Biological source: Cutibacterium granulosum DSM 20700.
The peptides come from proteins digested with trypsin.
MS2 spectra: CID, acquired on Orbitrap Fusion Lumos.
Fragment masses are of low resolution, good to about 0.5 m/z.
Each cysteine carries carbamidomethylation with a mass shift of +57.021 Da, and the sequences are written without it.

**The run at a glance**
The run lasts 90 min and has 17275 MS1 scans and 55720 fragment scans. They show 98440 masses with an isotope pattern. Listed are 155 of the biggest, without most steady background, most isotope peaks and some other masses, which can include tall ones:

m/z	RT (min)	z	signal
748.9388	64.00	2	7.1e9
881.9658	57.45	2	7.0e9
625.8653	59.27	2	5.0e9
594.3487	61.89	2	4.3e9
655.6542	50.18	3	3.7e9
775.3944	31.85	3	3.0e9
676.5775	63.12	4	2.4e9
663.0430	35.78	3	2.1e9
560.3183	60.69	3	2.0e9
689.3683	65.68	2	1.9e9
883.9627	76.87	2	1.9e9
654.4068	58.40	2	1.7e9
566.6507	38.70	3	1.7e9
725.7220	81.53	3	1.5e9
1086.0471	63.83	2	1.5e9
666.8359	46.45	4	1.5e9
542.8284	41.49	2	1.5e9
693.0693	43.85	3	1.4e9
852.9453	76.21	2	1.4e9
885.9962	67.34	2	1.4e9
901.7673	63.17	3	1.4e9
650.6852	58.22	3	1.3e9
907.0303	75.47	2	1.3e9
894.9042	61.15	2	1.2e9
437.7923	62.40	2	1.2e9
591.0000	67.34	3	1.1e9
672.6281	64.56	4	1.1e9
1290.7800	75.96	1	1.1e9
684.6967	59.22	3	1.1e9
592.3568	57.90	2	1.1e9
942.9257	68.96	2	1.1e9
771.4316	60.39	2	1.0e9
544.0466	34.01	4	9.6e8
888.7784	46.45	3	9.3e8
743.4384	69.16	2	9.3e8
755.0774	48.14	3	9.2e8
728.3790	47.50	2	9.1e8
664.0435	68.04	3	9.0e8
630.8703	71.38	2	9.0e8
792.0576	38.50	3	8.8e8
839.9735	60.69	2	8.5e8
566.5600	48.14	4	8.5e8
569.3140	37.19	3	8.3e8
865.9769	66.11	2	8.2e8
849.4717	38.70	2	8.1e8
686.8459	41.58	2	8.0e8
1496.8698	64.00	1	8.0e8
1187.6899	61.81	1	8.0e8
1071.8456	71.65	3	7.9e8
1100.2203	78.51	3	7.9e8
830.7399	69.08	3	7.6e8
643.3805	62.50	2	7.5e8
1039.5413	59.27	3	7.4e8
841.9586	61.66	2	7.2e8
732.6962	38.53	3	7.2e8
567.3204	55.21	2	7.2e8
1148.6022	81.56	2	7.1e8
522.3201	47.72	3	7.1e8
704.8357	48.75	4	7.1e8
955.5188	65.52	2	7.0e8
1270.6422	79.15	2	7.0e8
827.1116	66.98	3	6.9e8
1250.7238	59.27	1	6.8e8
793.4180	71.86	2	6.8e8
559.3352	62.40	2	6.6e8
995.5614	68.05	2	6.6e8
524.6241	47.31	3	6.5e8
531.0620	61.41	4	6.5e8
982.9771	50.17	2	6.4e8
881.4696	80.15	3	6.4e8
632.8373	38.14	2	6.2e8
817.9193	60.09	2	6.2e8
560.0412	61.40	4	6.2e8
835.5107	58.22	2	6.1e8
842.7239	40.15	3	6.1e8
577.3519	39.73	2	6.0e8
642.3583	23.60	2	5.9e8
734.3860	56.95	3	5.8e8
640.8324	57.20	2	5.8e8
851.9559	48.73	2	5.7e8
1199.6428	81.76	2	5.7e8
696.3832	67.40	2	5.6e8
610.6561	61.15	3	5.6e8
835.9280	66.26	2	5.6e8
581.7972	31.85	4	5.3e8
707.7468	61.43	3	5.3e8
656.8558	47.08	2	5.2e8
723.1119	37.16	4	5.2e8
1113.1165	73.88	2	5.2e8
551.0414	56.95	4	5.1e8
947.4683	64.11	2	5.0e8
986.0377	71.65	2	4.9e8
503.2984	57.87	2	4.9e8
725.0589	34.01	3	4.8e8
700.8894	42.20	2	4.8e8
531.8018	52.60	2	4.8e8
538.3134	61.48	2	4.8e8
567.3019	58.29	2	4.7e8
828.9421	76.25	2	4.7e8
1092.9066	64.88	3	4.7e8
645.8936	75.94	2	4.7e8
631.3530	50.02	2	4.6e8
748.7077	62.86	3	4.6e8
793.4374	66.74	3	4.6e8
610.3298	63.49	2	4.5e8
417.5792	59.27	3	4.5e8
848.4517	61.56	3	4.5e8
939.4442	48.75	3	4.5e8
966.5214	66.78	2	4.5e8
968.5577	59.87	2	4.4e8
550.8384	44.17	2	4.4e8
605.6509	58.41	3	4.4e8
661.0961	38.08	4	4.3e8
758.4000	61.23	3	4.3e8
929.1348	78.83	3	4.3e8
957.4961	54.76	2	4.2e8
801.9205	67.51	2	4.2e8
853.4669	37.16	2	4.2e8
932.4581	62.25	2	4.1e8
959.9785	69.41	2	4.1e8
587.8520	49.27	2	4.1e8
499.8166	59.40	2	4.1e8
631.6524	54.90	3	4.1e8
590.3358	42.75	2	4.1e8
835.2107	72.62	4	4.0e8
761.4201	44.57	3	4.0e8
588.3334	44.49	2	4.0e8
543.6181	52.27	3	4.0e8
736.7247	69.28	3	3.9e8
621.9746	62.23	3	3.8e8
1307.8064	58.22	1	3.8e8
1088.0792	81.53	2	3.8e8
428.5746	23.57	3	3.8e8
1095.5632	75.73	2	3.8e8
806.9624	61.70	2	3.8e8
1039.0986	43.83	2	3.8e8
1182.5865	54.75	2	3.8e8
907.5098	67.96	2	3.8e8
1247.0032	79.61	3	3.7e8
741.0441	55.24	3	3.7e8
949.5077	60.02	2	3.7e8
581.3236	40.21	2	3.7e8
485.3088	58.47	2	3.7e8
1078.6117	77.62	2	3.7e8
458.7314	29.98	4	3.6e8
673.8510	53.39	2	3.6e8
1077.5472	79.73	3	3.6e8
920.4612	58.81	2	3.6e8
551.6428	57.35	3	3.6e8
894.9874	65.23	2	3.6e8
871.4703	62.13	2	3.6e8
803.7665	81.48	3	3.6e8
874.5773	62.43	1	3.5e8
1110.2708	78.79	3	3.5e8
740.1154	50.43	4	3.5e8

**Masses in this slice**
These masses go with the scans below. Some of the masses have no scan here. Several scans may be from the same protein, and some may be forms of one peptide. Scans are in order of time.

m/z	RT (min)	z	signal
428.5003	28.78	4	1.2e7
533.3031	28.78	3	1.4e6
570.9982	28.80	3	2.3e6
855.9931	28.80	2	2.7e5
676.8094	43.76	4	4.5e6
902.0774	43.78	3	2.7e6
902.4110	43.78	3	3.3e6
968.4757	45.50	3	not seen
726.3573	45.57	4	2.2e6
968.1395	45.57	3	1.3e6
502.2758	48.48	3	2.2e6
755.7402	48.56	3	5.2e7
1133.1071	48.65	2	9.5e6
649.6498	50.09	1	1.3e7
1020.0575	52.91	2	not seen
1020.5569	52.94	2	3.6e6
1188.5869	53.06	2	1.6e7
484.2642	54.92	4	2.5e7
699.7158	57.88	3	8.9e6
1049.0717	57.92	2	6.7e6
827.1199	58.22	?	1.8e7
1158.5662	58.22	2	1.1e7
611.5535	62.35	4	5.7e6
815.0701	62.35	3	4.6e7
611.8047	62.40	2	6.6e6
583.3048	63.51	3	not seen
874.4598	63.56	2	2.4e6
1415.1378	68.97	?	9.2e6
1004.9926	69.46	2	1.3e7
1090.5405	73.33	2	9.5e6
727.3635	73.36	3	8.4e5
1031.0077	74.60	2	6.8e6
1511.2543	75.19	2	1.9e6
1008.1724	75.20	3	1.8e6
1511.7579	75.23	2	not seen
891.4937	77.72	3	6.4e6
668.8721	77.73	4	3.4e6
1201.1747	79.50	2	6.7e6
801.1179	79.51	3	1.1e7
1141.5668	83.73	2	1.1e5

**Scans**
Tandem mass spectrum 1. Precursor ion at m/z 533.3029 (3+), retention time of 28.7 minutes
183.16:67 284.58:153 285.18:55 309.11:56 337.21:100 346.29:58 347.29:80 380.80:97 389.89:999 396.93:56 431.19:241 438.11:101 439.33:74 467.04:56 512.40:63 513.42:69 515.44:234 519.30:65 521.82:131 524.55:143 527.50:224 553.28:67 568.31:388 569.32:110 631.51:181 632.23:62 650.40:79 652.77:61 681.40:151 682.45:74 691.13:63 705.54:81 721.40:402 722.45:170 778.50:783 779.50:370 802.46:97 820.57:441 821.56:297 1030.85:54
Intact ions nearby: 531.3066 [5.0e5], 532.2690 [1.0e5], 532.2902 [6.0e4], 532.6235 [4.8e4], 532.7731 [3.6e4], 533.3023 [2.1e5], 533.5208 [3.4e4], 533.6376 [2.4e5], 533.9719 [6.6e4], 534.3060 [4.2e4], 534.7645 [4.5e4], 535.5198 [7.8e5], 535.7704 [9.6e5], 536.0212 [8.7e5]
Best candidate: GAAHTVLAVPIHQQR (confidence 0.99)
Protein: Arginine deiminase (arcA, U1EWG7)
Peak labels:
389.89: y6^2 or b12^3
778.50: y6
820.57: b9
721.40: b8
568.31: y4
779.50: y6 iso1
821.56: b9 iso1
431.19: y3
527.50: precursor-H2O^3
631.51: y11^2
722.45: b8 iso1
284.58: y4^2
681.40: y5
569.32: y4 iso1
438.11: b5
337.21: b4
802.46: b9-H2O
650.40: b7
682.45: y5 iso1
519.30: b6-H2O
691.13: y12-H2O^2
309.11: a4
467.04: y12^3

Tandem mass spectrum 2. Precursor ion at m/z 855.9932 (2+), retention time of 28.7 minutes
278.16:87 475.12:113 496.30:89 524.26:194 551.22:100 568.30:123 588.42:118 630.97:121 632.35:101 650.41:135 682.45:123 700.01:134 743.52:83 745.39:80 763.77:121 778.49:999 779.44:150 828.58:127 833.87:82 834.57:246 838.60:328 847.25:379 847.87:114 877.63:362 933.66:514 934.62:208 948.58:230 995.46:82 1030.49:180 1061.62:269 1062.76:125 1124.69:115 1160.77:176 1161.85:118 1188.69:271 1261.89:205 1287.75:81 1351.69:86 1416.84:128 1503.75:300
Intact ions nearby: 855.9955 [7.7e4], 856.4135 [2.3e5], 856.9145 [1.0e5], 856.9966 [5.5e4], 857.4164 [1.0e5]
Compared with scan 1, this peptide measures about 113.08 Da heavier. The two peak together, so the shorter may have broken off the longer in the ion source. The peaks in common include scan 1's y4 and y6. Moved by the same mass: that scan's b5 to 551.22 (b6 here), b8 to 834.57 (b9 here), b9 to 933.66 (b10 here).
Best candidate: LGAAHTVLAVPIHQQR (confidence 0.99)
Protein: Arginine deiminase (arcA, U1EWG7)
Peak labels:
778.49: y6
933.66: b10
847.25: precursor-H2O^2
877.63: y7
1061.62: y9
834.57: b9
948.58: y8
934.62: b10 iso1
1261.89: y11
1030.49: b11
1160.77: y10
779.44: y6 iso1
650.41: b7
700.01: y12^2
1062.76: y9 iso1
568.30: y4
1161.85: y10 iso1
847.87: precursor-NH3^2
475.12: y8^2
632.35: b7-H2O
551.22: b6
745.39: b8-H2O

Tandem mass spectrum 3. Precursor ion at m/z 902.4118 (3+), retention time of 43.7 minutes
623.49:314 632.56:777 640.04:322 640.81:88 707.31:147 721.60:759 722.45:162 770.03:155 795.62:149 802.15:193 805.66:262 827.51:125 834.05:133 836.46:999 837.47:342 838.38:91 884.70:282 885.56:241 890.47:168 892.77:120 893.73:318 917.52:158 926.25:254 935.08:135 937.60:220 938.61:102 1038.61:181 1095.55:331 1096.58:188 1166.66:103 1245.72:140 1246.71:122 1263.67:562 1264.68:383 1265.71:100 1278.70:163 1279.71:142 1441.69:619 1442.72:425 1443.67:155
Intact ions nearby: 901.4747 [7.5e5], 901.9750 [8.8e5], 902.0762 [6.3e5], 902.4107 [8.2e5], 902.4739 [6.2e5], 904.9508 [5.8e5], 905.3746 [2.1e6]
Best candidate: AFGCHLHYEYYPAGTTPGDVYSAK picked at isotope +1 (confidence 0.90)
Protein: Peptidase M23 family protein (H641_06288, U1GDG2)
Peak labels:
836.46: y8
632.56: y13^2
721.60: b11^2
1441.69: b11
1263.67: y13
1442.72: b11 iso1
1264.68: y13 iso1
837.47: y8 iso1
1095.55: y11
640.04: b10^2
884.70: b15^2
805.66: b13^2
937.60: y9
1096.58: y11 iso1
1038.61: y10
1278.70: b10
770.03: b12^2
795.62: y15^2
1245.72: y13-H2O
935.08: b16^2
834.05: b14^2
1246.71: y13-H2O iso1
1166.66: y12
938.61: y9 iso1

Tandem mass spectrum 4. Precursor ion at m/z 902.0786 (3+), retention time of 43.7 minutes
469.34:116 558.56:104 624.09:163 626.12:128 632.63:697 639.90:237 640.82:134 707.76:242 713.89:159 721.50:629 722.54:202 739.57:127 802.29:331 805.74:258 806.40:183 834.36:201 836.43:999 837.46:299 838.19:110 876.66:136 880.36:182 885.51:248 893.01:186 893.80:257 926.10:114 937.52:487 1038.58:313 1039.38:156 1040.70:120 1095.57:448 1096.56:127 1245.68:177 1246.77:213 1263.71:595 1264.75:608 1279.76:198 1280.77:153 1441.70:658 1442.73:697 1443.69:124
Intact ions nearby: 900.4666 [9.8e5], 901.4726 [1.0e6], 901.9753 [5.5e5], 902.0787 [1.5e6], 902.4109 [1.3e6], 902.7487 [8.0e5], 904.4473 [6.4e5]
Best candidate: AFGCHLHYEYYPAGTTPGDVYSAK (confidence 0.90)
Protein: Peptidase M23 family protein (H641_06288, U1GDG2)
Peak labels:
836.43: y8
632.63: y13^2
1442.73: b11 iso1
1441.70: b11
721.50: b11^2
1263.71: y13
937.52: y9
1095.57: y11
1038.58: y10
837.46: y8 iso1
805.74: b13^2
639.90: b10^2
1279.76: b23^2
1245.68: y13-H2O
713.89: y14^2
1096.56: y11 iso1
469.34: y9^2
926.10: b16-H2O^2
558.56: b9^2

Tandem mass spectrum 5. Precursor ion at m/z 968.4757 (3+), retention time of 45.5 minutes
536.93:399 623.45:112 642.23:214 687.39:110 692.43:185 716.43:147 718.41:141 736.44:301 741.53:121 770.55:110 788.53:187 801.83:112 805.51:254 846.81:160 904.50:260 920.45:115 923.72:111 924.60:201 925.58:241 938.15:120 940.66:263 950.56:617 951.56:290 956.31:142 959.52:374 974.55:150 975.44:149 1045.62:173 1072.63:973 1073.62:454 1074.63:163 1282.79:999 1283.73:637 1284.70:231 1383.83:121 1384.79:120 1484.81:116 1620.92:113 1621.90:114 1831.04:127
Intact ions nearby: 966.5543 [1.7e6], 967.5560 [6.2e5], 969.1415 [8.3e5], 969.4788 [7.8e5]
Best candidate: KADDDAATSVATSGGATTPIPAGMYHIGAR picked at isotope +1 (confidence 0.90)
Protein: Peptidase M23 family protein (H641_06288, U1GDG2)
Peak labels:
1282.79: y12
1072.63: y10
1283.73: y12 iso1
1073.62: y10 iso1
536.93: y10^2
904.50: y8
925.58: y29^3
642.23: y12^2
788.53: b8
692.43: y13^2
1045.62: b11
974.55: b10
716.43: y6
956.31: y20-H2O^2 or b21-NH3^2
1831.04: b20
1383.83: y13
1384.79: y13 iso1
1484.81: y14
1621.90: b18 iso1
1620.92: b18
687.39: b7

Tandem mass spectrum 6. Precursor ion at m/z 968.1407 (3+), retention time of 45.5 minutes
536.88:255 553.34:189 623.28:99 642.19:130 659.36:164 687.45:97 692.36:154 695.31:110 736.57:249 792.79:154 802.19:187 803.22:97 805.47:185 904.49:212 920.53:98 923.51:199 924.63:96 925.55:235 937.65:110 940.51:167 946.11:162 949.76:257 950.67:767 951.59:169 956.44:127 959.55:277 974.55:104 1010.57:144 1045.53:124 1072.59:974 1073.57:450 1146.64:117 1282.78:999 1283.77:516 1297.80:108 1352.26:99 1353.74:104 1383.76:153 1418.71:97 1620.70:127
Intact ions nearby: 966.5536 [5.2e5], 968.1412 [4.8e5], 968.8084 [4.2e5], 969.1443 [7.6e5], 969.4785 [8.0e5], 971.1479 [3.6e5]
Best candidate: KADDDAATSVATSGGATTPIPAGMYHIGAR (confidence 0.90)
Protein: Peptidase M23 family protein (H641_06288, U1GDG2)
Peak labels:
1282.78: y12
1072.59: y10
1283.77: y12 iso1
1073.57: y10 iso1
536.88: y10^2
925.55: y29^3
904.49: y8
553.34: y5
659.36: a7
692.36: y13^2
1383.76: y13
1620.70: b18
1045.53: b11
1146.64: b12
974.55: b10
1352.26: y28^2
920.53: y19-H2O^2
687.45: b7
1418.71: b16

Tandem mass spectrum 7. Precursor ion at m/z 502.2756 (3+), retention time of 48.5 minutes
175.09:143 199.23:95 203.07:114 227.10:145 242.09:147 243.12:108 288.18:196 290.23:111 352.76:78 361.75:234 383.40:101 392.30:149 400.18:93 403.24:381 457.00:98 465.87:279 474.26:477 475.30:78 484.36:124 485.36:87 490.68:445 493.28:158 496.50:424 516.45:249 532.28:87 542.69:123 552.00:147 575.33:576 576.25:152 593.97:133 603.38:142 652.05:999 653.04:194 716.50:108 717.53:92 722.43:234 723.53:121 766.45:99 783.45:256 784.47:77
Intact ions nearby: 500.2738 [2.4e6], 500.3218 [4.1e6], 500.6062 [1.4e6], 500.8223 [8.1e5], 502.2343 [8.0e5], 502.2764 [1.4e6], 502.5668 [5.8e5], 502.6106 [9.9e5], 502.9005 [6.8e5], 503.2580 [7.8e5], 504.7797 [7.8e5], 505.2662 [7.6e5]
Best candidate: QLKADGGLFTALDR (confidence 0.99)
Protein: Lipid II isoglutaminyl synthase (glutamine-hydrolyzing) subunit GatD (gatD, U1F850)
Peak labels:
575.33: y5
474.26: y4
496.50: precursor-H2O^3
403.24: y3
465.87: b9^2
783.45: b8
516.45: b10^2
722.43: y6
361.75: y6^2
288.18: y5^2
576.25: y5 iso1
392.30: b8^2
552.00: b11^2
242.09: b2
175.09: y1
723.53: y6 iso1
290.23: y2
383.40: b8-H2O^2
457.00: b9-H2O^2
352.76: y6-H2O^2
784.47: b8 iso1

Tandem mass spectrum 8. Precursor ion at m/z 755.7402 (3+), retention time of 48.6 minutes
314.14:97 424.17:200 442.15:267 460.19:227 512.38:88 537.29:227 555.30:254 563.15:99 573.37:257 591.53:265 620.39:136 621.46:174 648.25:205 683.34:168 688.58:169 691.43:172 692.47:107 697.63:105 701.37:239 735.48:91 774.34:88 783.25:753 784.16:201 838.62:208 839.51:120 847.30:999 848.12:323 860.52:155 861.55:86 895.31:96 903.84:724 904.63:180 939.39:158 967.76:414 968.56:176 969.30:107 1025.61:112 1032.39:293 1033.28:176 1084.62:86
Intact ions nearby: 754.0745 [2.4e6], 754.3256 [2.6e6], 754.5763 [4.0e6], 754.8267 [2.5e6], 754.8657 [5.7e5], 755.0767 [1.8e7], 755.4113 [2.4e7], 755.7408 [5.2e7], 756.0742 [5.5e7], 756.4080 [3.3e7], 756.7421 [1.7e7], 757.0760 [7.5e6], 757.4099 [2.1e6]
Best candidate: TTEGAIQGNVIGTYPHGPILAR (confidence 0.99)
Protein: Lipid II isoglutaminyl synthase (glutamine-hydrolyzing) subunit GatD (gatD, U1F850)
Peak labels:
847.30: y16^2
783.25: y15^2
903.84: y17^2
967.76: y19^2
1032.39: y20^2
442.15: b5-H2O
591.53: y11^2
573.37: b6
555.30: b6-H2O
701.37: b7
460.19: b5
648.25: y12^2
688.58: y20^3 or y13-H2O^2
683.34: b7-H2O
939.39: y18^2
860.52: y8
697.63: y13^2
314.14: b3-H2O or y6^2
512.38: y9^2
1084.62: b11
861.55: y8 iso1

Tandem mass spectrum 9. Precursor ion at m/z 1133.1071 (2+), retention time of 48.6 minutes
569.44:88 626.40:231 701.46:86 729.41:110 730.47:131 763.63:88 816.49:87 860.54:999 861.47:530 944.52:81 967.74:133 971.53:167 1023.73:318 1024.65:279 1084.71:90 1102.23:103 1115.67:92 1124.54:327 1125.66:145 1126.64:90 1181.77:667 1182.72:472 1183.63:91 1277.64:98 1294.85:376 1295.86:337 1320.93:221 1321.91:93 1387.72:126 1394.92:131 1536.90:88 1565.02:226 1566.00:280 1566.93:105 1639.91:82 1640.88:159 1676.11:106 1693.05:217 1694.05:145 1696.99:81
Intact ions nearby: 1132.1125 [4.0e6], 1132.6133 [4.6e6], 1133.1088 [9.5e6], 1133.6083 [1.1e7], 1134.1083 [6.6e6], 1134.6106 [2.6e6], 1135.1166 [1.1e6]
Same neutral mass as scan 8, in a different charge state and at about the same time. Recurring here: that scan's b7, b11, y8 and y19^2.
Best candidate: TTEGAIQGNVIGTYPHGPILAR (confidence 0.99)
Protein: Lipid II isoglutaminyl synthase (glutamine-hydrolyzing) subunit GatD (gatD, U1F850)
Peak labels:
860.54: y8
1181.77: y11
861.47: y8 iso1
1182.72: y11 iso1
1294.85: y12
1295.86: y12 iso1
1124.54: precursor-H2O^2
1023.73: y9
626.40: y6
1565.02: y15
1693.05: y16
971.53: b10
1694.05: y16 iso1
967.74: y19^2
730.47: a8
1387.72: b14-H2O
1084.71: b11
569.44: y5
763.63: y7
701.46: b7
1639.91: b16
1696.99: b17

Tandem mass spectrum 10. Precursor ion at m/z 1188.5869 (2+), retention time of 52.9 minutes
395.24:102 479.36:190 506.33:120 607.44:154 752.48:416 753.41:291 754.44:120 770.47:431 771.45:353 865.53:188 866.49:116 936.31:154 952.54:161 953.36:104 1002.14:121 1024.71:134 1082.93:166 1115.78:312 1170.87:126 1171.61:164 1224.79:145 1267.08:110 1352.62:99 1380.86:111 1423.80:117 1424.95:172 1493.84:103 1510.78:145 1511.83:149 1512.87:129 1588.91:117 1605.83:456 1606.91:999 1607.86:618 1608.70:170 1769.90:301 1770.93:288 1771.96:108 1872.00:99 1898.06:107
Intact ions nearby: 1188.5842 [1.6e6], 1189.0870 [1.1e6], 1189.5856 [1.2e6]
Best candidate: unknown

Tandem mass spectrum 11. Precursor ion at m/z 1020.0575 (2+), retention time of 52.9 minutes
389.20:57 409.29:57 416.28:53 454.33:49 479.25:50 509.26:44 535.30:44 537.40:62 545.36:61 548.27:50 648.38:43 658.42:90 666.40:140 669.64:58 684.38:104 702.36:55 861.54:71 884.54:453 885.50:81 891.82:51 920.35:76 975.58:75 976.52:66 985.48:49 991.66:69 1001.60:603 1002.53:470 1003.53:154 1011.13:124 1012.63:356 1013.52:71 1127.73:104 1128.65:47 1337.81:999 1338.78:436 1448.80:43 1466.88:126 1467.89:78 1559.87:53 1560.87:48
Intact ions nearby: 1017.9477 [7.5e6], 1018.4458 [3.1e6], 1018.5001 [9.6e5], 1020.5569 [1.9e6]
Best candidate: SLGTTLEPLDKPEIEQLR (confidence 0.99)
Protein: Lipid II isoglutaminyl synthase (glutamine-hydrolyzing) subunit GatD (gatD, U1F850)
Peak labels:
1337.81: y11
884.54: y7
1338.78: y11 iso1
1012.63: y8
1466.88: y12
1011.13: precursor-H2O^2
1127.73: y9
684.38: b7-H2O
658.42: y5
885.50: y7 iso1
1467.89: y12 iso1
1013.52: y8 iso1
669.64: y11^2
702.36: b7
416.28: y3
891.82: y15^2
1128.65: y9 iso1
1448.80: y12-H2O

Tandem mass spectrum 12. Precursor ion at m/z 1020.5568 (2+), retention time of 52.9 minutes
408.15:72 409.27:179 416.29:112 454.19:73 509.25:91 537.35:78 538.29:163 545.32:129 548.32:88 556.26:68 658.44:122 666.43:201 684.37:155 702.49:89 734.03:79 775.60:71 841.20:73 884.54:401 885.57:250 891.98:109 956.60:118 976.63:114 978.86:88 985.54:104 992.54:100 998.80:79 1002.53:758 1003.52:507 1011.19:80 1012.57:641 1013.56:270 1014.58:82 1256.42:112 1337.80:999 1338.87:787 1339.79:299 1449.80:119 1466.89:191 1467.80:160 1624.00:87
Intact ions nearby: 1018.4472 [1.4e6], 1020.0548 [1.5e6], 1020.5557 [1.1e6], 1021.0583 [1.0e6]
Best candidate: SLGTTLEPLDKPEIEQLR picked at isotope +1 (confidence 0.99)
Protein: Lipid II isoglutaminyl synthase (glutamine-hydrolyzing) subunit GatD (gatD, U1F850)
Peak labels:
1337.80: y11
1338.87: y11 iso1
1012.57: y8
884.54: y7
1013.56: y8 iso1
885.57: y7 iso1
1466.89: y12
1467.80: y12 iso1
684.37: b7-H2O
545.32: y4
658.44: y5
1449.80: y12-NH3
976.63: y17^2
416.29: y3
891.98: y15^2
702.49: b7
1624.00: b15
1011.19: precursor-H2O^2
734.03: y12^2
841.20: y14^2
556.26: b6-NH3

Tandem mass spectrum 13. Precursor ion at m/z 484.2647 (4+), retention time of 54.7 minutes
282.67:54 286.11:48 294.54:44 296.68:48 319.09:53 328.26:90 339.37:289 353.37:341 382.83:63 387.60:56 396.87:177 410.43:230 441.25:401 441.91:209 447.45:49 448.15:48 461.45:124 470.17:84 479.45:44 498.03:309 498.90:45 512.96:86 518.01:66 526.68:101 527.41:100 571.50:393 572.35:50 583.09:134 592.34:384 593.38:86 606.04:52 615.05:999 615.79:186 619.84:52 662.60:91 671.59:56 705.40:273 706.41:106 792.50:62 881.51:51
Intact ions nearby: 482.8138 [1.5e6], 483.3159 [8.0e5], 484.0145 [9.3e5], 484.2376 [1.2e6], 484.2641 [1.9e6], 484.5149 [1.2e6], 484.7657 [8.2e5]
Best candidate: unidentified

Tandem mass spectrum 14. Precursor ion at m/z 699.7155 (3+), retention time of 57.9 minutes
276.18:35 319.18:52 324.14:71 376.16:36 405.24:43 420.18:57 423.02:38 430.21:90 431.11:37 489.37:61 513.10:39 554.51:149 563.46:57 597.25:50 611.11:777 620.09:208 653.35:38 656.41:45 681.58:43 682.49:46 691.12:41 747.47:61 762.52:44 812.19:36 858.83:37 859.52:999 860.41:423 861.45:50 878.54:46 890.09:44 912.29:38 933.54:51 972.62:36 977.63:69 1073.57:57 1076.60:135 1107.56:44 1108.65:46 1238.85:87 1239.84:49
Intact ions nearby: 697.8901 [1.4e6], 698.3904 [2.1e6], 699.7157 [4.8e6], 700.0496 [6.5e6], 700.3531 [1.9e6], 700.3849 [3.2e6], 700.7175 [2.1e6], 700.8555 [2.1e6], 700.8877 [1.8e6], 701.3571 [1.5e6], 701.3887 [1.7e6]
Best candidate: RLEAAGVDVLTIPGSELGSGR (confidence 0.90)
Protein: Arginine deiminase (arcA, U1EWG7)
Peak labels:
859.52: y9
611.11: b12-H2O^2
860.41: y9 iso1
620.09: b12^2
554.51: b11-H2O^2
430.21: y9^2
1238.85: b12
489.37: y5
1073.57: y11
563.46: b11^2
319.18: y3
933.54: b19^2
1239.84: b12 iso1
1108.65: b11-NH3
762.52: y8
890.09: b18^2
513.10: b10^2
972.62: y10
376.16: y4

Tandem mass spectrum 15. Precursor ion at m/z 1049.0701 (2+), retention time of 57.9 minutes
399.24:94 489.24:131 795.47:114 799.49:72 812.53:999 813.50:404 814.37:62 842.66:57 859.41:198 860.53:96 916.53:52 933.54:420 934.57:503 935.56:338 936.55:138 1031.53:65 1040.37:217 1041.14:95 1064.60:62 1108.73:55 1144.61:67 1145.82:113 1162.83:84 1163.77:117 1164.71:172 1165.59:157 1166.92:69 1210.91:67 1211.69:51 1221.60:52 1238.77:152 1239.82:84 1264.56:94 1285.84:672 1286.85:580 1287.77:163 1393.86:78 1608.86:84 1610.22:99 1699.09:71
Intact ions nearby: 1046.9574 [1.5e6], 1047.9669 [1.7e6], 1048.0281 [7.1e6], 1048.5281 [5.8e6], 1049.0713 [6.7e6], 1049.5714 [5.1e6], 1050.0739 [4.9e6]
The same neutral mass as scan 14, in a different charge state and at about the same time. Recurring here: scan 14's b12, b19^2, y5 and y9.
Best candidate: RLEAAGVDVLTIPGSELGSGR (confidence 0.90)
Protein: Arginine deiminase (arcA, U1EWG7)
Peak labels:
812.53: b8
1285.84: y13
1286.85: y13 iso1
933.54: b19^2
813.50: b8 iso1
1040.37: precursor-H2O^2
859.41: y9
1238.77: b12
489.24: y5
795.47: b8-NH3
860.53: y9 iso1
399.24: b3
1608.86: b16
1239.82: b12 iso1
1699.09: y18
1108.73: b11-NH3
1221.60: b12-NH3

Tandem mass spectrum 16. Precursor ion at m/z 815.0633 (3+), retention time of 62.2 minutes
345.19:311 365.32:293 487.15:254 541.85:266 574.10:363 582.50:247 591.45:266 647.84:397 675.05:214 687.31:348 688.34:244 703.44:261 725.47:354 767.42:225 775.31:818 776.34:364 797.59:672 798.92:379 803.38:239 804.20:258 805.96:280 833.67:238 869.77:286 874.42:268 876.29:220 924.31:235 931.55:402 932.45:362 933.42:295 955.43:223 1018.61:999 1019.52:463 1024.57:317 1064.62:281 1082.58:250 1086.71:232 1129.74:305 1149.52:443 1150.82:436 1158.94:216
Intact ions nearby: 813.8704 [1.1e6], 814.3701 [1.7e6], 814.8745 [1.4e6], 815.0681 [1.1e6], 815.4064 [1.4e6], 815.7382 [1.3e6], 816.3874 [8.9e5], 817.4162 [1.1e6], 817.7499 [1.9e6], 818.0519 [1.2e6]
Best candidate: AAELSSHDLASVLMSGVSAHDFAK (confidence 0.90)
Protein: Arginine deiminase (arcA, U1EWG7)
Peak labels:
1018.61: y10
775.31: y7
1019.52: y10 iso1
1149.52: y11
931.55: y9
647.84: b13^2
776.34: y7 iso1
687.31: y20^3
365.32: y3
1064.62: b11-H2O
874.42: y8
541.85: b11^2
591.45: b12^2
1082.58: b11
582.50: b12-H2O^2
924.31: b9
1086.71: y21^2

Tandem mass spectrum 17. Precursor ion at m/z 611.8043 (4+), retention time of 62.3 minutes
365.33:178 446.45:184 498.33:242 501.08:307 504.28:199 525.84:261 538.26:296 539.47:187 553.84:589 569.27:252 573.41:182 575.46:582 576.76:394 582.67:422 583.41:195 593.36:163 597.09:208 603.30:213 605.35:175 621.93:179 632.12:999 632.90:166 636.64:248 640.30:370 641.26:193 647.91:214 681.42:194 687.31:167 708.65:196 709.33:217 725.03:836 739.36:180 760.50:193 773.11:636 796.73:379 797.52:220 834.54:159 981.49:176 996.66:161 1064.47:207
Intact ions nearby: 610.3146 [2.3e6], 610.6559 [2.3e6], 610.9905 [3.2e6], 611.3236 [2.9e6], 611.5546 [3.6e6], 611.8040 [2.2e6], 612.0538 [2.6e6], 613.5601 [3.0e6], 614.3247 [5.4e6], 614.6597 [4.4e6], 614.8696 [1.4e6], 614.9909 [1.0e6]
Best candidate: AAELSSHDLASVLMSGVSAHDFAK picked at isotope +1 (confidence 0.90)
Protein: Arginine deiminase (arcA, U1EWG7)
Peak labels:
632.12: y12^2
725.03: y14^2
575.46: y11^2
498.33: b10^2
647.91: b13^2
1064.47: b11-H2O
681.42: y13^2
760.50: y15^2
365.33: y3
687.31: y20^3

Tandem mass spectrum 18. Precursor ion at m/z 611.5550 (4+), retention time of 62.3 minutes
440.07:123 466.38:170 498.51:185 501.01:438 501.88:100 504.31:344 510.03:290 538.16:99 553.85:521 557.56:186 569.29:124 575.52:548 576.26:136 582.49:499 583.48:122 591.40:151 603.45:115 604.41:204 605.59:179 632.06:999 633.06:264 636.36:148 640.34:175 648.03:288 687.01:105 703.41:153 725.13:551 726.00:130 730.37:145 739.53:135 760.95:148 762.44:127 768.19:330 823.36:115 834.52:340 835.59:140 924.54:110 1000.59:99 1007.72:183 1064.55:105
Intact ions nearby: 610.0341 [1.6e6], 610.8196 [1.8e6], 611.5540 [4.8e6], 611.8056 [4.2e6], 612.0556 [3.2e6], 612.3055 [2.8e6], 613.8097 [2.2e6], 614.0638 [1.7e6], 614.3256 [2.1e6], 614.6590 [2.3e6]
The same neutral mass as scan 16, in a different charge state and at about the same time. Recurring here: that scan's b9, b12^2 and b13^2.
Best candidate: AAELSSHDLASVLMSGVSAHDFAK (confidence 0.90)
Protein: Arginine deiminase (arcA, U1EWG7)
Peak labels:
632.06: y12^2
725.13: y14^2
575.52: y11^2
582.49: b12-H2O^2
768.19: y22^3
510.03: y10^2
648.03: b13^2
498.51: b10^2
466.38: y9^2
591.40: b12^2
924.54: b9
1064.55: b11-H2O

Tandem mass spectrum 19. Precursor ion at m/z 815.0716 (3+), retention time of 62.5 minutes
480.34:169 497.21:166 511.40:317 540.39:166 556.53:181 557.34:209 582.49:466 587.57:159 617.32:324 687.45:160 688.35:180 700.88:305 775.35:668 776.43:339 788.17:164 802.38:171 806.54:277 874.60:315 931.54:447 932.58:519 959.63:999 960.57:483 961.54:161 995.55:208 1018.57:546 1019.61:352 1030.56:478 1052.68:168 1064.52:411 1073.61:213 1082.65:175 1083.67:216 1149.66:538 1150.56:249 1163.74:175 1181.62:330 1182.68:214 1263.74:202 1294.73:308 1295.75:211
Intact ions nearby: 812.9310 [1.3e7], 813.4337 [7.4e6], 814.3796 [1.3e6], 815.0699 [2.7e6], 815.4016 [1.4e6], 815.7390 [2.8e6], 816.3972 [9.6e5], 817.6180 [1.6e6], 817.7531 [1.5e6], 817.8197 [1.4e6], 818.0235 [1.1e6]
The same precursor as scan 16 and at about the same time. The peaks in common include that scan's b11, y7, y9, y10, y11 and y20^3.
Best candidate: AAELSSHDLASVLMSGVSAHDFAK (confidence 0.90)
Protein: Arginine deiminase (arcA, U1EWG7)
Peak labels:
775.35: y7
1018.57: y10
1149.66: y11
582.49: b12-H2O^2
931.54: y9
1064.52: b11-H2O
1019.61: y10 iso1
776.43: y7 iso1
1181.62: b12
617.32: y5
874.60: y8 or y17^2
1294.73: b13
1150.56: y11 iso1
1182.68: b12 iso1
1295.75: b13 iso1
995.55: b10
688.35: y6
1082.65: b11
480.34: y4
687.45: y20^3

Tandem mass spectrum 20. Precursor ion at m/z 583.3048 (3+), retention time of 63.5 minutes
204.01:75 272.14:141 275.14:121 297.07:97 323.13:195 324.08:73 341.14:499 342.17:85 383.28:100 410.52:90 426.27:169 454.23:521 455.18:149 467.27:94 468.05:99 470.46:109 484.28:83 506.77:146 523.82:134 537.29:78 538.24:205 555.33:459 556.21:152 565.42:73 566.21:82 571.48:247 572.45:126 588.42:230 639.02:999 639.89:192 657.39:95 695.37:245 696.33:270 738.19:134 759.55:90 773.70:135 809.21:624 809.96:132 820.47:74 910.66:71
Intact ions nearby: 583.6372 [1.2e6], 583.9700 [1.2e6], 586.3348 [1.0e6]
Best candidate: ETQLTELIYTFHPR (confidence 0.99)
Protein: Arginine deiminase (arcA, U1EWG7)
Peak labels:
639.02: y10^2
454.23: b4-H2O
341.14: b3-H2O
555.33: b5-H2O
695.37: y11^2
588.42: y9^2
538.24: y4-H2O
455.18: b4-H2O iso1
506.77: y12^3
272.14: y2
523.82: y8^2
657.39: y5
467.27: y7^2
759.55: y12^2
537.29: b9-H2O^2
820.47: y6
910.66: b8-H2O

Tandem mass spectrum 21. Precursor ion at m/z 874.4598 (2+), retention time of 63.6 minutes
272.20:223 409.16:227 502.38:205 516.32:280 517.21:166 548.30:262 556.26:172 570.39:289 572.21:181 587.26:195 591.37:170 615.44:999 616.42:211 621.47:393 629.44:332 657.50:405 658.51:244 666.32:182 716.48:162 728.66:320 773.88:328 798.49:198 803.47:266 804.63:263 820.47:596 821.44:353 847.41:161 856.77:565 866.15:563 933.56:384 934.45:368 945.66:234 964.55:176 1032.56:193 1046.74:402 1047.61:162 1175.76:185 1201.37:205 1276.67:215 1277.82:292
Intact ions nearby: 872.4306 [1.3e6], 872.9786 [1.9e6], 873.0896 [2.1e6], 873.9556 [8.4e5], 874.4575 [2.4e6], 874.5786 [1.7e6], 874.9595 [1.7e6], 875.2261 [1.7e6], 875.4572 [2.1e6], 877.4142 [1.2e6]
Same neutral mass as scan 20, in a different charge state and at about the same time. Shared peaks include scan 20's y2, y5 and y6.
Best candidate: ETQLTELIYTFHPR (confidence 0.99)
Protein: Arginine deiminase (arcA, U1EWG7)
Peak labels:
820.47: y6
657.50: y5
1046.74: y8
933.56: y7
821.44: y6 iso1
803.47: y6-NH3
409.16: y3
272.20: y2
1276.67: y10
798.49: b7-NH3
1175.76: y9
556.26: y4 or b5-NH3
1047.61: y8 iso1

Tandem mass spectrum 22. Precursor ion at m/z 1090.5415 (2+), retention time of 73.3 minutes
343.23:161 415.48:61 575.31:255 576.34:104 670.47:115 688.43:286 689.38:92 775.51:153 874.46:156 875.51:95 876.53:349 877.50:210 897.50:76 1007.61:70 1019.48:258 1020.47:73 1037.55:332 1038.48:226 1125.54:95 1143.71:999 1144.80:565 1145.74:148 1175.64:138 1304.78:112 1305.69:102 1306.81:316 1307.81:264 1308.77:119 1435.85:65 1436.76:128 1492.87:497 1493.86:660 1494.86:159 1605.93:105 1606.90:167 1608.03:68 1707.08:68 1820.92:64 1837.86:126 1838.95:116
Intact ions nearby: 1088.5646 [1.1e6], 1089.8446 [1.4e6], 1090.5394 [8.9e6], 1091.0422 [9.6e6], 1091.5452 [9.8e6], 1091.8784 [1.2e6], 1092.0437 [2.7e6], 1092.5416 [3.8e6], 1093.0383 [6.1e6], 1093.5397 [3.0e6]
Best candidate: DSSVWIGEYPAVTSLTMPAR (confidence 0.99)
Protein: Arginine deiminase (arcA, U1EWG7)
Peak labels:
1143.71: y11
1144.80: y11 iso1
1492.87: y14
876.53: y8
1037.55: b9
1306.81: y12
688.43: b6 or y6
1307.81: y12 iso1
1019.48: b9-H2O
575.31: b5 or y5
1038.48: b9 iso1
877.50: y8 iso1
343.23: y3
874.46: b8
775.51: y7
1837.86: b17
1838.95: b17 iso1
670.47: y6-H2O or b6-H2O
1304.78: b12
1605.93: y15
1305.69: b12 iso1
875.51: b8 iso1
1707.08: b16
1435.85: y13
1820.92: b17-NH3

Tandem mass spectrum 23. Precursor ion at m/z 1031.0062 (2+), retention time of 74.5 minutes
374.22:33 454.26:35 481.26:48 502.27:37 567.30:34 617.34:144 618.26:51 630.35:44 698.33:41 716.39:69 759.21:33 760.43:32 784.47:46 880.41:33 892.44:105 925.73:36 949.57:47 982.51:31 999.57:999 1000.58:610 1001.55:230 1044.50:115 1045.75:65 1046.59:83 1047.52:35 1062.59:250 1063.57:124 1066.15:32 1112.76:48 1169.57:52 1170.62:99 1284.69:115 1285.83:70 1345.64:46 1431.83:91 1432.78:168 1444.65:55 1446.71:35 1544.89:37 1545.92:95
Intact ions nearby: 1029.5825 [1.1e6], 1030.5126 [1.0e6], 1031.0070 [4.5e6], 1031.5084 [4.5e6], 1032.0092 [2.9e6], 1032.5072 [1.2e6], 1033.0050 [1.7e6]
Best candidate: NSDSLLFDGLPWVDQAQR (confidence 0.99)
Protein: Arginine deiminase (arcA, U1EWG7)
Peak labels:
999.57: y8
1000.58: y8 iso1
1062.59: b10
617.34: y5
1063.57: b10 iso1
1284.69: y11
1044.50: b10-H2O
892.44: b8
1431.83: y12
1285.83: y11 iso1
716.39: y6
1444.65: b13
1169.57: y10
618.26: y5 iso1
1112.76: y9
949.57: b9
1345.64: b12
630.35: b6
698.33: y6-H2O
1544.89: y13
502.27: y4
374.22: y3
982.51: y8-NH3

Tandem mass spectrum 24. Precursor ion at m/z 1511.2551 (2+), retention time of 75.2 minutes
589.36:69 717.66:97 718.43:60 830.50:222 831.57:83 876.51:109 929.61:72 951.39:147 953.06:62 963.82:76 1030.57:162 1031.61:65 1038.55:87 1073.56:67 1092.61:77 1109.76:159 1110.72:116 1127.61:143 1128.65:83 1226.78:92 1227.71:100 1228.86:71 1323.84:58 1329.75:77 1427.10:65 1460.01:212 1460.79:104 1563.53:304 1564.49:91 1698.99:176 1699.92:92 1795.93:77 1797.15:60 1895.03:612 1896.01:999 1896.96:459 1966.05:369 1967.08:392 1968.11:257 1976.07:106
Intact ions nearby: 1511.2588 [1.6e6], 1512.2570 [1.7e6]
Best candidate: FFAGATNAIYAPVGGDENPVTVLQDVEAR (confidence 0.90)
Protein: 2-succinylbenzoate--CoA ligase (H641_00010, U1FFT6)
Peak labels:
1895.03: y18
1967.08: y19 iso1
1966.05: y19
830.50: y7
1698.99: y16
1030.57: y9
1127.61: b11
876.51: b9-NH3
1699.92: y16 iso1
1226.78: y11
1038.55: b10-H2O
831.57: y7 iso1
1128.65: b11 iso1
1795.93: b18
929.61: y8
589.36: y5
1031.61: y9 iso1

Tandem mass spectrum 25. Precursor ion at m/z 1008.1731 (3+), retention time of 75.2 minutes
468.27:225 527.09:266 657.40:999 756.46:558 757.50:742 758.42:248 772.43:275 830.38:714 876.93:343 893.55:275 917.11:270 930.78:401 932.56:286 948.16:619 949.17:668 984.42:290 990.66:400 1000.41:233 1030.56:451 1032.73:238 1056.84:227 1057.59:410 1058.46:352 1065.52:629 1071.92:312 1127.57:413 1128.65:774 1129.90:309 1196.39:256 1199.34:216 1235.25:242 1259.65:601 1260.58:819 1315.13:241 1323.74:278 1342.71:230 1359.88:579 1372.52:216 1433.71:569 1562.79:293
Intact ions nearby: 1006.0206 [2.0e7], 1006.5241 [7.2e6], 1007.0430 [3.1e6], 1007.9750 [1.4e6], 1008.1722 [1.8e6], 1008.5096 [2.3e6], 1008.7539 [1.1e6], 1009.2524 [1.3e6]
Best candidate: FFAGATNAIYAPVGGDENPVTVLQDVEAR picked at isotope +1 (confidence 0.80); FFAGATNAIYAPVGGDEN(+0.98)PVTVLQDVEAR (confidence 0.10)
Protein: 2-succinylbenzoate--CoA ligase (H641_00010, U1FFT6)
Peak labels, assuming the first:
830.38: y7
1065.52: y20^2
948.16: y18^2
1030.56: y9
1127.57: b11
1323.74: b13
893.55: b9
1315.13: b26-H2O^2

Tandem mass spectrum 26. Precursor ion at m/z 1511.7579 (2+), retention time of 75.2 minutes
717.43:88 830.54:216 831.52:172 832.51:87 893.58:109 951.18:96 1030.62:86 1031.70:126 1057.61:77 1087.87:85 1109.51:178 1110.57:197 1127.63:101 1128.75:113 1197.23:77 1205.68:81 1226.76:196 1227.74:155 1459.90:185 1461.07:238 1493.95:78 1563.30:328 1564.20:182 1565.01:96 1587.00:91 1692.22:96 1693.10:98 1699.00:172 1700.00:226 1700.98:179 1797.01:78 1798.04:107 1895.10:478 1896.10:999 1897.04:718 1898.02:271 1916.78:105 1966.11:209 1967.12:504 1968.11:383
Best candidate: FFAGATNAIYAPVGGDENPVTVLQDVEAR picked at isotope +1 (confidence 0.85); anything else (confidence 0.15)
Protein: 2-succinylbenzoate--CoA ligase (H641_00010, U1FFT6)
Peak labels:
1895.10: y18
830.54: y7
1966.11: y19
1110.57: b11-NH3
1226.76: y11
1109.51: b11-H2O
1699.00: y16
1227.74: y11 iso1
893.58: b9
1798.04: y17
1127.63: b11
717.43: y6
1030.62: y9

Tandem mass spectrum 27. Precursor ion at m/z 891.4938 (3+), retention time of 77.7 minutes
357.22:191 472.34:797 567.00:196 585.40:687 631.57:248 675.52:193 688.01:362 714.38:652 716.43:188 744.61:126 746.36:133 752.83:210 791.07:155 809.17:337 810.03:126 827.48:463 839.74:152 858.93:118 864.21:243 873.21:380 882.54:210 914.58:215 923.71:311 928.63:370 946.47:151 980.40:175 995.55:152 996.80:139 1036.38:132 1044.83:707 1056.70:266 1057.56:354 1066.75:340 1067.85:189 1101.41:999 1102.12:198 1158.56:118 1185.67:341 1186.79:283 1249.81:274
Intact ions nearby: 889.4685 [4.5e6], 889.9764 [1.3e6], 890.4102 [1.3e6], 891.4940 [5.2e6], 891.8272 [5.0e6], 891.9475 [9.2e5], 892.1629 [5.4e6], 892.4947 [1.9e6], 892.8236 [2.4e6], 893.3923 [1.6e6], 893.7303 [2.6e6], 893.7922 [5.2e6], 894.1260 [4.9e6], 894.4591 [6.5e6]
Best candidate: DRGVEVLLLHELLEQTLELPEAR (confidence 0.99)
Protein: Arginine deiminase (arcA, U1EWG7)
Peak labels:
1101.41: b19^2
472.34: y4
1044.83: b18^2
585.40: y5
714.38: y6
827.48: y7
873.21: b15^2
928.63: y8
688.01: b12^2
1185.67: y10
809.17: b14^2
923.71: b16^2
1186.79: y10 iso1
1249.81: b22^2
1056.70: y9
631.57: b11^2
864.21: b15-H2O^2
914.58: b16-H2O^2
882.54: b8
567.00: b10^2
357.22: y3-H2O
980.40: b17^2
839.74: y14^2
995.55: b9
744.61: b13^2

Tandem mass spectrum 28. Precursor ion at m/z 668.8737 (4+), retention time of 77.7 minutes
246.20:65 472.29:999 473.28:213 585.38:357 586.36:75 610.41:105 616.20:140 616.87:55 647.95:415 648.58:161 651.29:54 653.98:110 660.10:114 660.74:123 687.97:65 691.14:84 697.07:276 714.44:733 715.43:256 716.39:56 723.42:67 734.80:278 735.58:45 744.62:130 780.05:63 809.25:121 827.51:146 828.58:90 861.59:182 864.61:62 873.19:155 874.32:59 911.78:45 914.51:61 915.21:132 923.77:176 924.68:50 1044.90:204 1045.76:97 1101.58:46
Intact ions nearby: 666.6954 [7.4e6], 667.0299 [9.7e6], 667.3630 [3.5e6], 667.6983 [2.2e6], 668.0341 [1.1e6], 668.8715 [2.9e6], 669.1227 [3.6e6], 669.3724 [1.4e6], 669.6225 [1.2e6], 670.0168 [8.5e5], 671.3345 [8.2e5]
Same neutral mass as scan 27, in a different charge state and at about the same time. Shared peaks include that scan's b15^2, b16^2, b18^2, b19^2, y4, y5, y6 and y7.
Best candidate: DRGVEVLLLHELLEQTLELPEAR (confidence 0.90)
Protein: Arginine deiminase (arcA, U1EWG7)
Peak labels:
472.29: y4
714.44: y6
647.95: b17-H2O^3
585.38: y5
734.80: b19^3
697.07: b18^3
715.43: y6 iso1
473.28: y4 iso1
1044.90: b18^2
923.77: b16^2
873.19: b15^2
827.51: y7
616.20: b16^3
744.62: b13^2
809.25: b14^2
653.98: b17^3
828.58: y7 iso1
586.36: y5 iso1
246.20: y2
687.97: b12^2
914.51: b16-H2O^2
1101.58: b19^2

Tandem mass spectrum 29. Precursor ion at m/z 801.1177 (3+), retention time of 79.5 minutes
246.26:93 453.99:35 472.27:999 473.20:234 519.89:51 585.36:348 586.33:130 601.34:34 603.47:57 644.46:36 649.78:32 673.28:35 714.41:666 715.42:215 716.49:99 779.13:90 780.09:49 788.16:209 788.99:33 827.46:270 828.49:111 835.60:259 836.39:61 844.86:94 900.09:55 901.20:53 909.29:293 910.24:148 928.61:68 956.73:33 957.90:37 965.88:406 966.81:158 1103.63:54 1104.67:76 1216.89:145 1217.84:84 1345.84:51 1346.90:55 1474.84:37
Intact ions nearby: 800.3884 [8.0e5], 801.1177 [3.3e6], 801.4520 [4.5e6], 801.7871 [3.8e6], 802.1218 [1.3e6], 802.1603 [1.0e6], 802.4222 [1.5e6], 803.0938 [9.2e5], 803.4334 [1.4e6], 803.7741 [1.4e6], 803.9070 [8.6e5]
Relative to scan 27, the neutral mass is about 271.13 Da lighter. Recurring here: scan 27's y4, y5, y6, y7 and y8. Moved by the same mass, divided by the ion's charge: that scan's b16^2 to 788.16 (b14^2 here), b17^2 to 844.86 (b15^2 here), b18^2 to 909.29 (b16^2 here), b19^2 to 965.88 (b17^2 here).
Best candidate: GVEVLLLHELLEQTLELPEAR (confidence 0.90)
Protein: Arginine deiminase (arcA, U1EWG7)
Peak labels:
472.27: y4
714.41: y6
965.88: b17^2
585.36: y5
909.29: b16^2
827.46: y7
835.60: b15-H2O^2
473.20: y4 iso1
715.42: y6 iso1
788.16: b14^2
1216.89: b11
586.33: y5 iso1
828.49: y7 iso1
844.86: b15^2
246.26: y2
779.13: b14-H2O^2
1217.84: b11 iso1
928.61: y8
900.09: b16-H2O^2
1103.63: b10
1345.84: b12
956.73: b17-H2O^2
649.78: y11^2

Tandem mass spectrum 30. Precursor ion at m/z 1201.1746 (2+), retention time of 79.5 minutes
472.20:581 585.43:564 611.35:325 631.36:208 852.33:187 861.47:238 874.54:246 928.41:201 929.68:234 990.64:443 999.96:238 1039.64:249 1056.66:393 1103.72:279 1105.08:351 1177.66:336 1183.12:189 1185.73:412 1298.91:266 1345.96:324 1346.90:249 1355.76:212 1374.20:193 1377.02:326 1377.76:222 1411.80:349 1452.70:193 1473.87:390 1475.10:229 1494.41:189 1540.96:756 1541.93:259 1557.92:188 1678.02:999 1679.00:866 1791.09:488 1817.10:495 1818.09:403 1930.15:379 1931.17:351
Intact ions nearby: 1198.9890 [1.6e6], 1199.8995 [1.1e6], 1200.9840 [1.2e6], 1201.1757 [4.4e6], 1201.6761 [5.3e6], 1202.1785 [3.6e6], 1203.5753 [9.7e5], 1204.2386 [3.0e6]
The same neutral mass as scan 29, at another charge and at about the same time. Recurring here: that scan's b10, b12, y4, y5 and y8.
Best candidate: GVEVLLLHELLEQTLELPEAR (confidence 0.99)
Protein: Arginine deiminase (arcA, U1EWG7)
Peak labels:
1678.02: y14
1679.00: y14 iso1
1540.96: y13
472.20: y4
585.43: y5
1817.10: b16
1791.09: y15
990.64: b9
1185.73: y10
1818.09: b16 iso1
1056.66: y9
1473.87: b13
1930.15: b17
1931.17: b17 iso1
1411.80: y12
611.35: b6
1345.96: b12
1103.72: b10
1298.91: y11
1541.93: y13 iso1
1346.90: b12 iso1
1039.64: y9-NH3
861.47: b8
928.41: y8
1557.92: b14-NH3

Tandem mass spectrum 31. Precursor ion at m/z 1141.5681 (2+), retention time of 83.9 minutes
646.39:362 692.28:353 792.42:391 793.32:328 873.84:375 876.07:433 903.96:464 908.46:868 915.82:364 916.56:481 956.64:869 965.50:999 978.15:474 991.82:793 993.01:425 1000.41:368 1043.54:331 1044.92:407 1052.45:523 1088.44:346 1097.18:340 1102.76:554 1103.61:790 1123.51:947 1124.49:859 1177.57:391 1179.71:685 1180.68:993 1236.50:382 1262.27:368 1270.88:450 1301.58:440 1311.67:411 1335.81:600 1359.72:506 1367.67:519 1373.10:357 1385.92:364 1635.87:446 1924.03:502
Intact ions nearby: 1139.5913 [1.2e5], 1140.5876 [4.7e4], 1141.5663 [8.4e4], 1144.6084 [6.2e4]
Best candidate: AHVEADVADM(+15.99)IARGIDVEQAR (confidence 0.55); anything else (confidence 0.45)
Protein: CobN component of cobalt chelatase involved in B12 biosynthesis (H641_03425, U1FDL5), if the peptide is right
Peak labels:
908.46: b9
1043.54: y9

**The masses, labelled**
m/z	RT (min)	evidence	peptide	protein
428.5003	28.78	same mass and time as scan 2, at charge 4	LGAAHTVLAVPIHQQR	arcA
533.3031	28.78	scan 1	GAAHTVLAVPIHQQR	arcA
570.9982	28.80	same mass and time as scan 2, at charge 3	LGAAHTVLAVPIHQQR	arcA
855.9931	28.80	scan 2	LGAAHTVLAVPIHQQR	arcA
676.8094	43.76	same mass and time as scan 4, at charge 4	AFGCHLHYEYYPAGTTPGDVYSAK	Peptidase M23 family protein (U1GDG2)
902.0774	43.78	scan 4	AFGCHLHYEYYPAGTTPGDVYSAK	Peptidase M23 family protein (U1GDG2)
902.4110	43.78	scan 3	AFGCHLHYEYYPAGTTPGDVYSAK picked at isotope +1	Peptidase M23 family protein (U1GDG2)
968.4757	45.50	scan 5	KADDDAATSVATSGGATTPIPAGMYHIGAR picked at isotope +1	Peptidase M23 family protein (U1GDG2)
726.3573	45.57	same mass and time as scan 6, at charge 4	KADDDAATSVATSGGATTPIPAGMYHIGAR	Peptidase M23 family protein (U1GDG2)
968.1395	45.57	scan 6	KADDDAATSVATSGGATTPIPAGMYHIGAR	Peptidase M23 family protein (U1GDG2)
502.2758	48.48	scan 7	QLKADGGLFTALDR	gatD
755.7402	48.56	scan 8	TTEGAIQGNVIGTYPHGPILAR	gatD
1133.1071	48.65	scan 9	TTEGAIQGNVIGTYPHGPILAR	gatD
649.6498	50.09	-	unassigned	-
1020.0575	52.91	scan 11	SLGTTLEPLDKPEIEQLR	gatD
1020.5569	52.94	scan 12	SLGTTLEPLDKPEIEQLR picked at isotope +1	gatD
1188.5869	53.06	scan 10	unassigned	-
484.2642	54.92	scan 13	unassigned	-
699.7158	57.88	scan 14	RLEAAGVDVLTIPGSELGSGR	arcA
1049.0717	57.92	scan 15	RLEAAGVDVLTIPGSELGSGR	arcA
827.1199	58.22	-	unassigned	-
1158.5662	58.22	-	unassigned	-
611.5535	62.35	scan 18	AAELSSHDLASVLMSGVSAHDFAK	arcA
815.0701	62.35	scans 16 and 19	AAELSSHDLASVLMSGVSAHDFAK	arcA
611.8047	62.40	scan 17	AAELSSHDLASVLMSGVSAHDFAK picked at isotope +1	arcA
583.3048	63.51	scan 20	ETQLTELIYTFHPR	arcA
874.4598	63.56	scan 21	ETQLTELIYTFHPR	arcA
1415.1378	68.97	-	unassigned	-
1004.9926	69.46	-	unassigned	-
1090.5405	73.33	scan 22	DSSVWIGEYPAVTSLTMPAR	arcA
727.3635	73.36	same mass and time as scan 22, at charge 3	DSSVWIGEYPAVTSLTMPAR	arcA
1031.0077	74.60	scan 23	NSDSLLFDGLPWVDQAQR	arcA
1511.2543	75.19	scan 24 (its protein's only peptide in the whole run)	FFAGATNAIYAPVGGDENPVTVLQDVEAR	2-succinylbenzoate--CoA ligase (U1FFT6) (rests on one peptide)
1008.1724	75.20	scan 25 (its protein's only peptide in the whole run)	FFAGATNAIYAPVGGDENPVTVLQDVEAR picked at isotope +1 (uncertain)	2-succinylbenzoate--CoA ligase (U1FFT6) (rests on one peptide)
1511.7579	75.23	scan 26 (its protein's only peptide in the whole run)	FFAGATNAIYAPVGGDENPVTVLQDVEAR picked at isotope +1	2-succinylbenzoate--CoA ligase (U1FFT6) (rests on one peptide)
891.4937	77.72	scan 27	DRGVEVLLLHELLEQTLELPEAR	arcA
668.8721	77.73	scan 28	DRGVEVLLLHELLEQTLELPEAR	arcA
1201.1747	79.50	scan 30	GVEVLLLHELLEQTLELPEAR	arcA
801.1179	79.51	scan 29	GVEVLLLHELLEQTLELPEAR	arcA
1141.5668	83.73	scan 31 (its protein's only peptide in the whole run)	AHVEADVADM(+15.99)IARGIDVEQAR (uncertain)	CobN component of cobalt chelatase involved in B12 biosynthesis (U1FDL5), if the peptide is right (rests on one peptide)

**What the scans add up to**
- Scans 1, 2, 14, 15, 16, 17, 18, 19, 20, 21, 22, 23, 27, 28, 29 and 30: 9 peptides of Arginine deiminase (arcA, U1EWG7). These scans cover residues 34-51, 62-84, 109-132, 164-183, 186-199, 250-265 and 368-388 of its 406 residues.
- Scans 3, 4, 5 and 6: 2 peptides of Peptidase M23 family protein (H641_06288, U1GDG2). These scans cover residues 232-261 and 347-370 of its 383 residues.
- Scans 7, 8, 9, 11 and 12: 3 peptides of Lipid II isoglutaminyl synthase (glutamine-hydrolyzing) subunit GatD (gatD, U1F850). These scans cover residues 73-86, 180-201 and 213-230 of its 242 residues.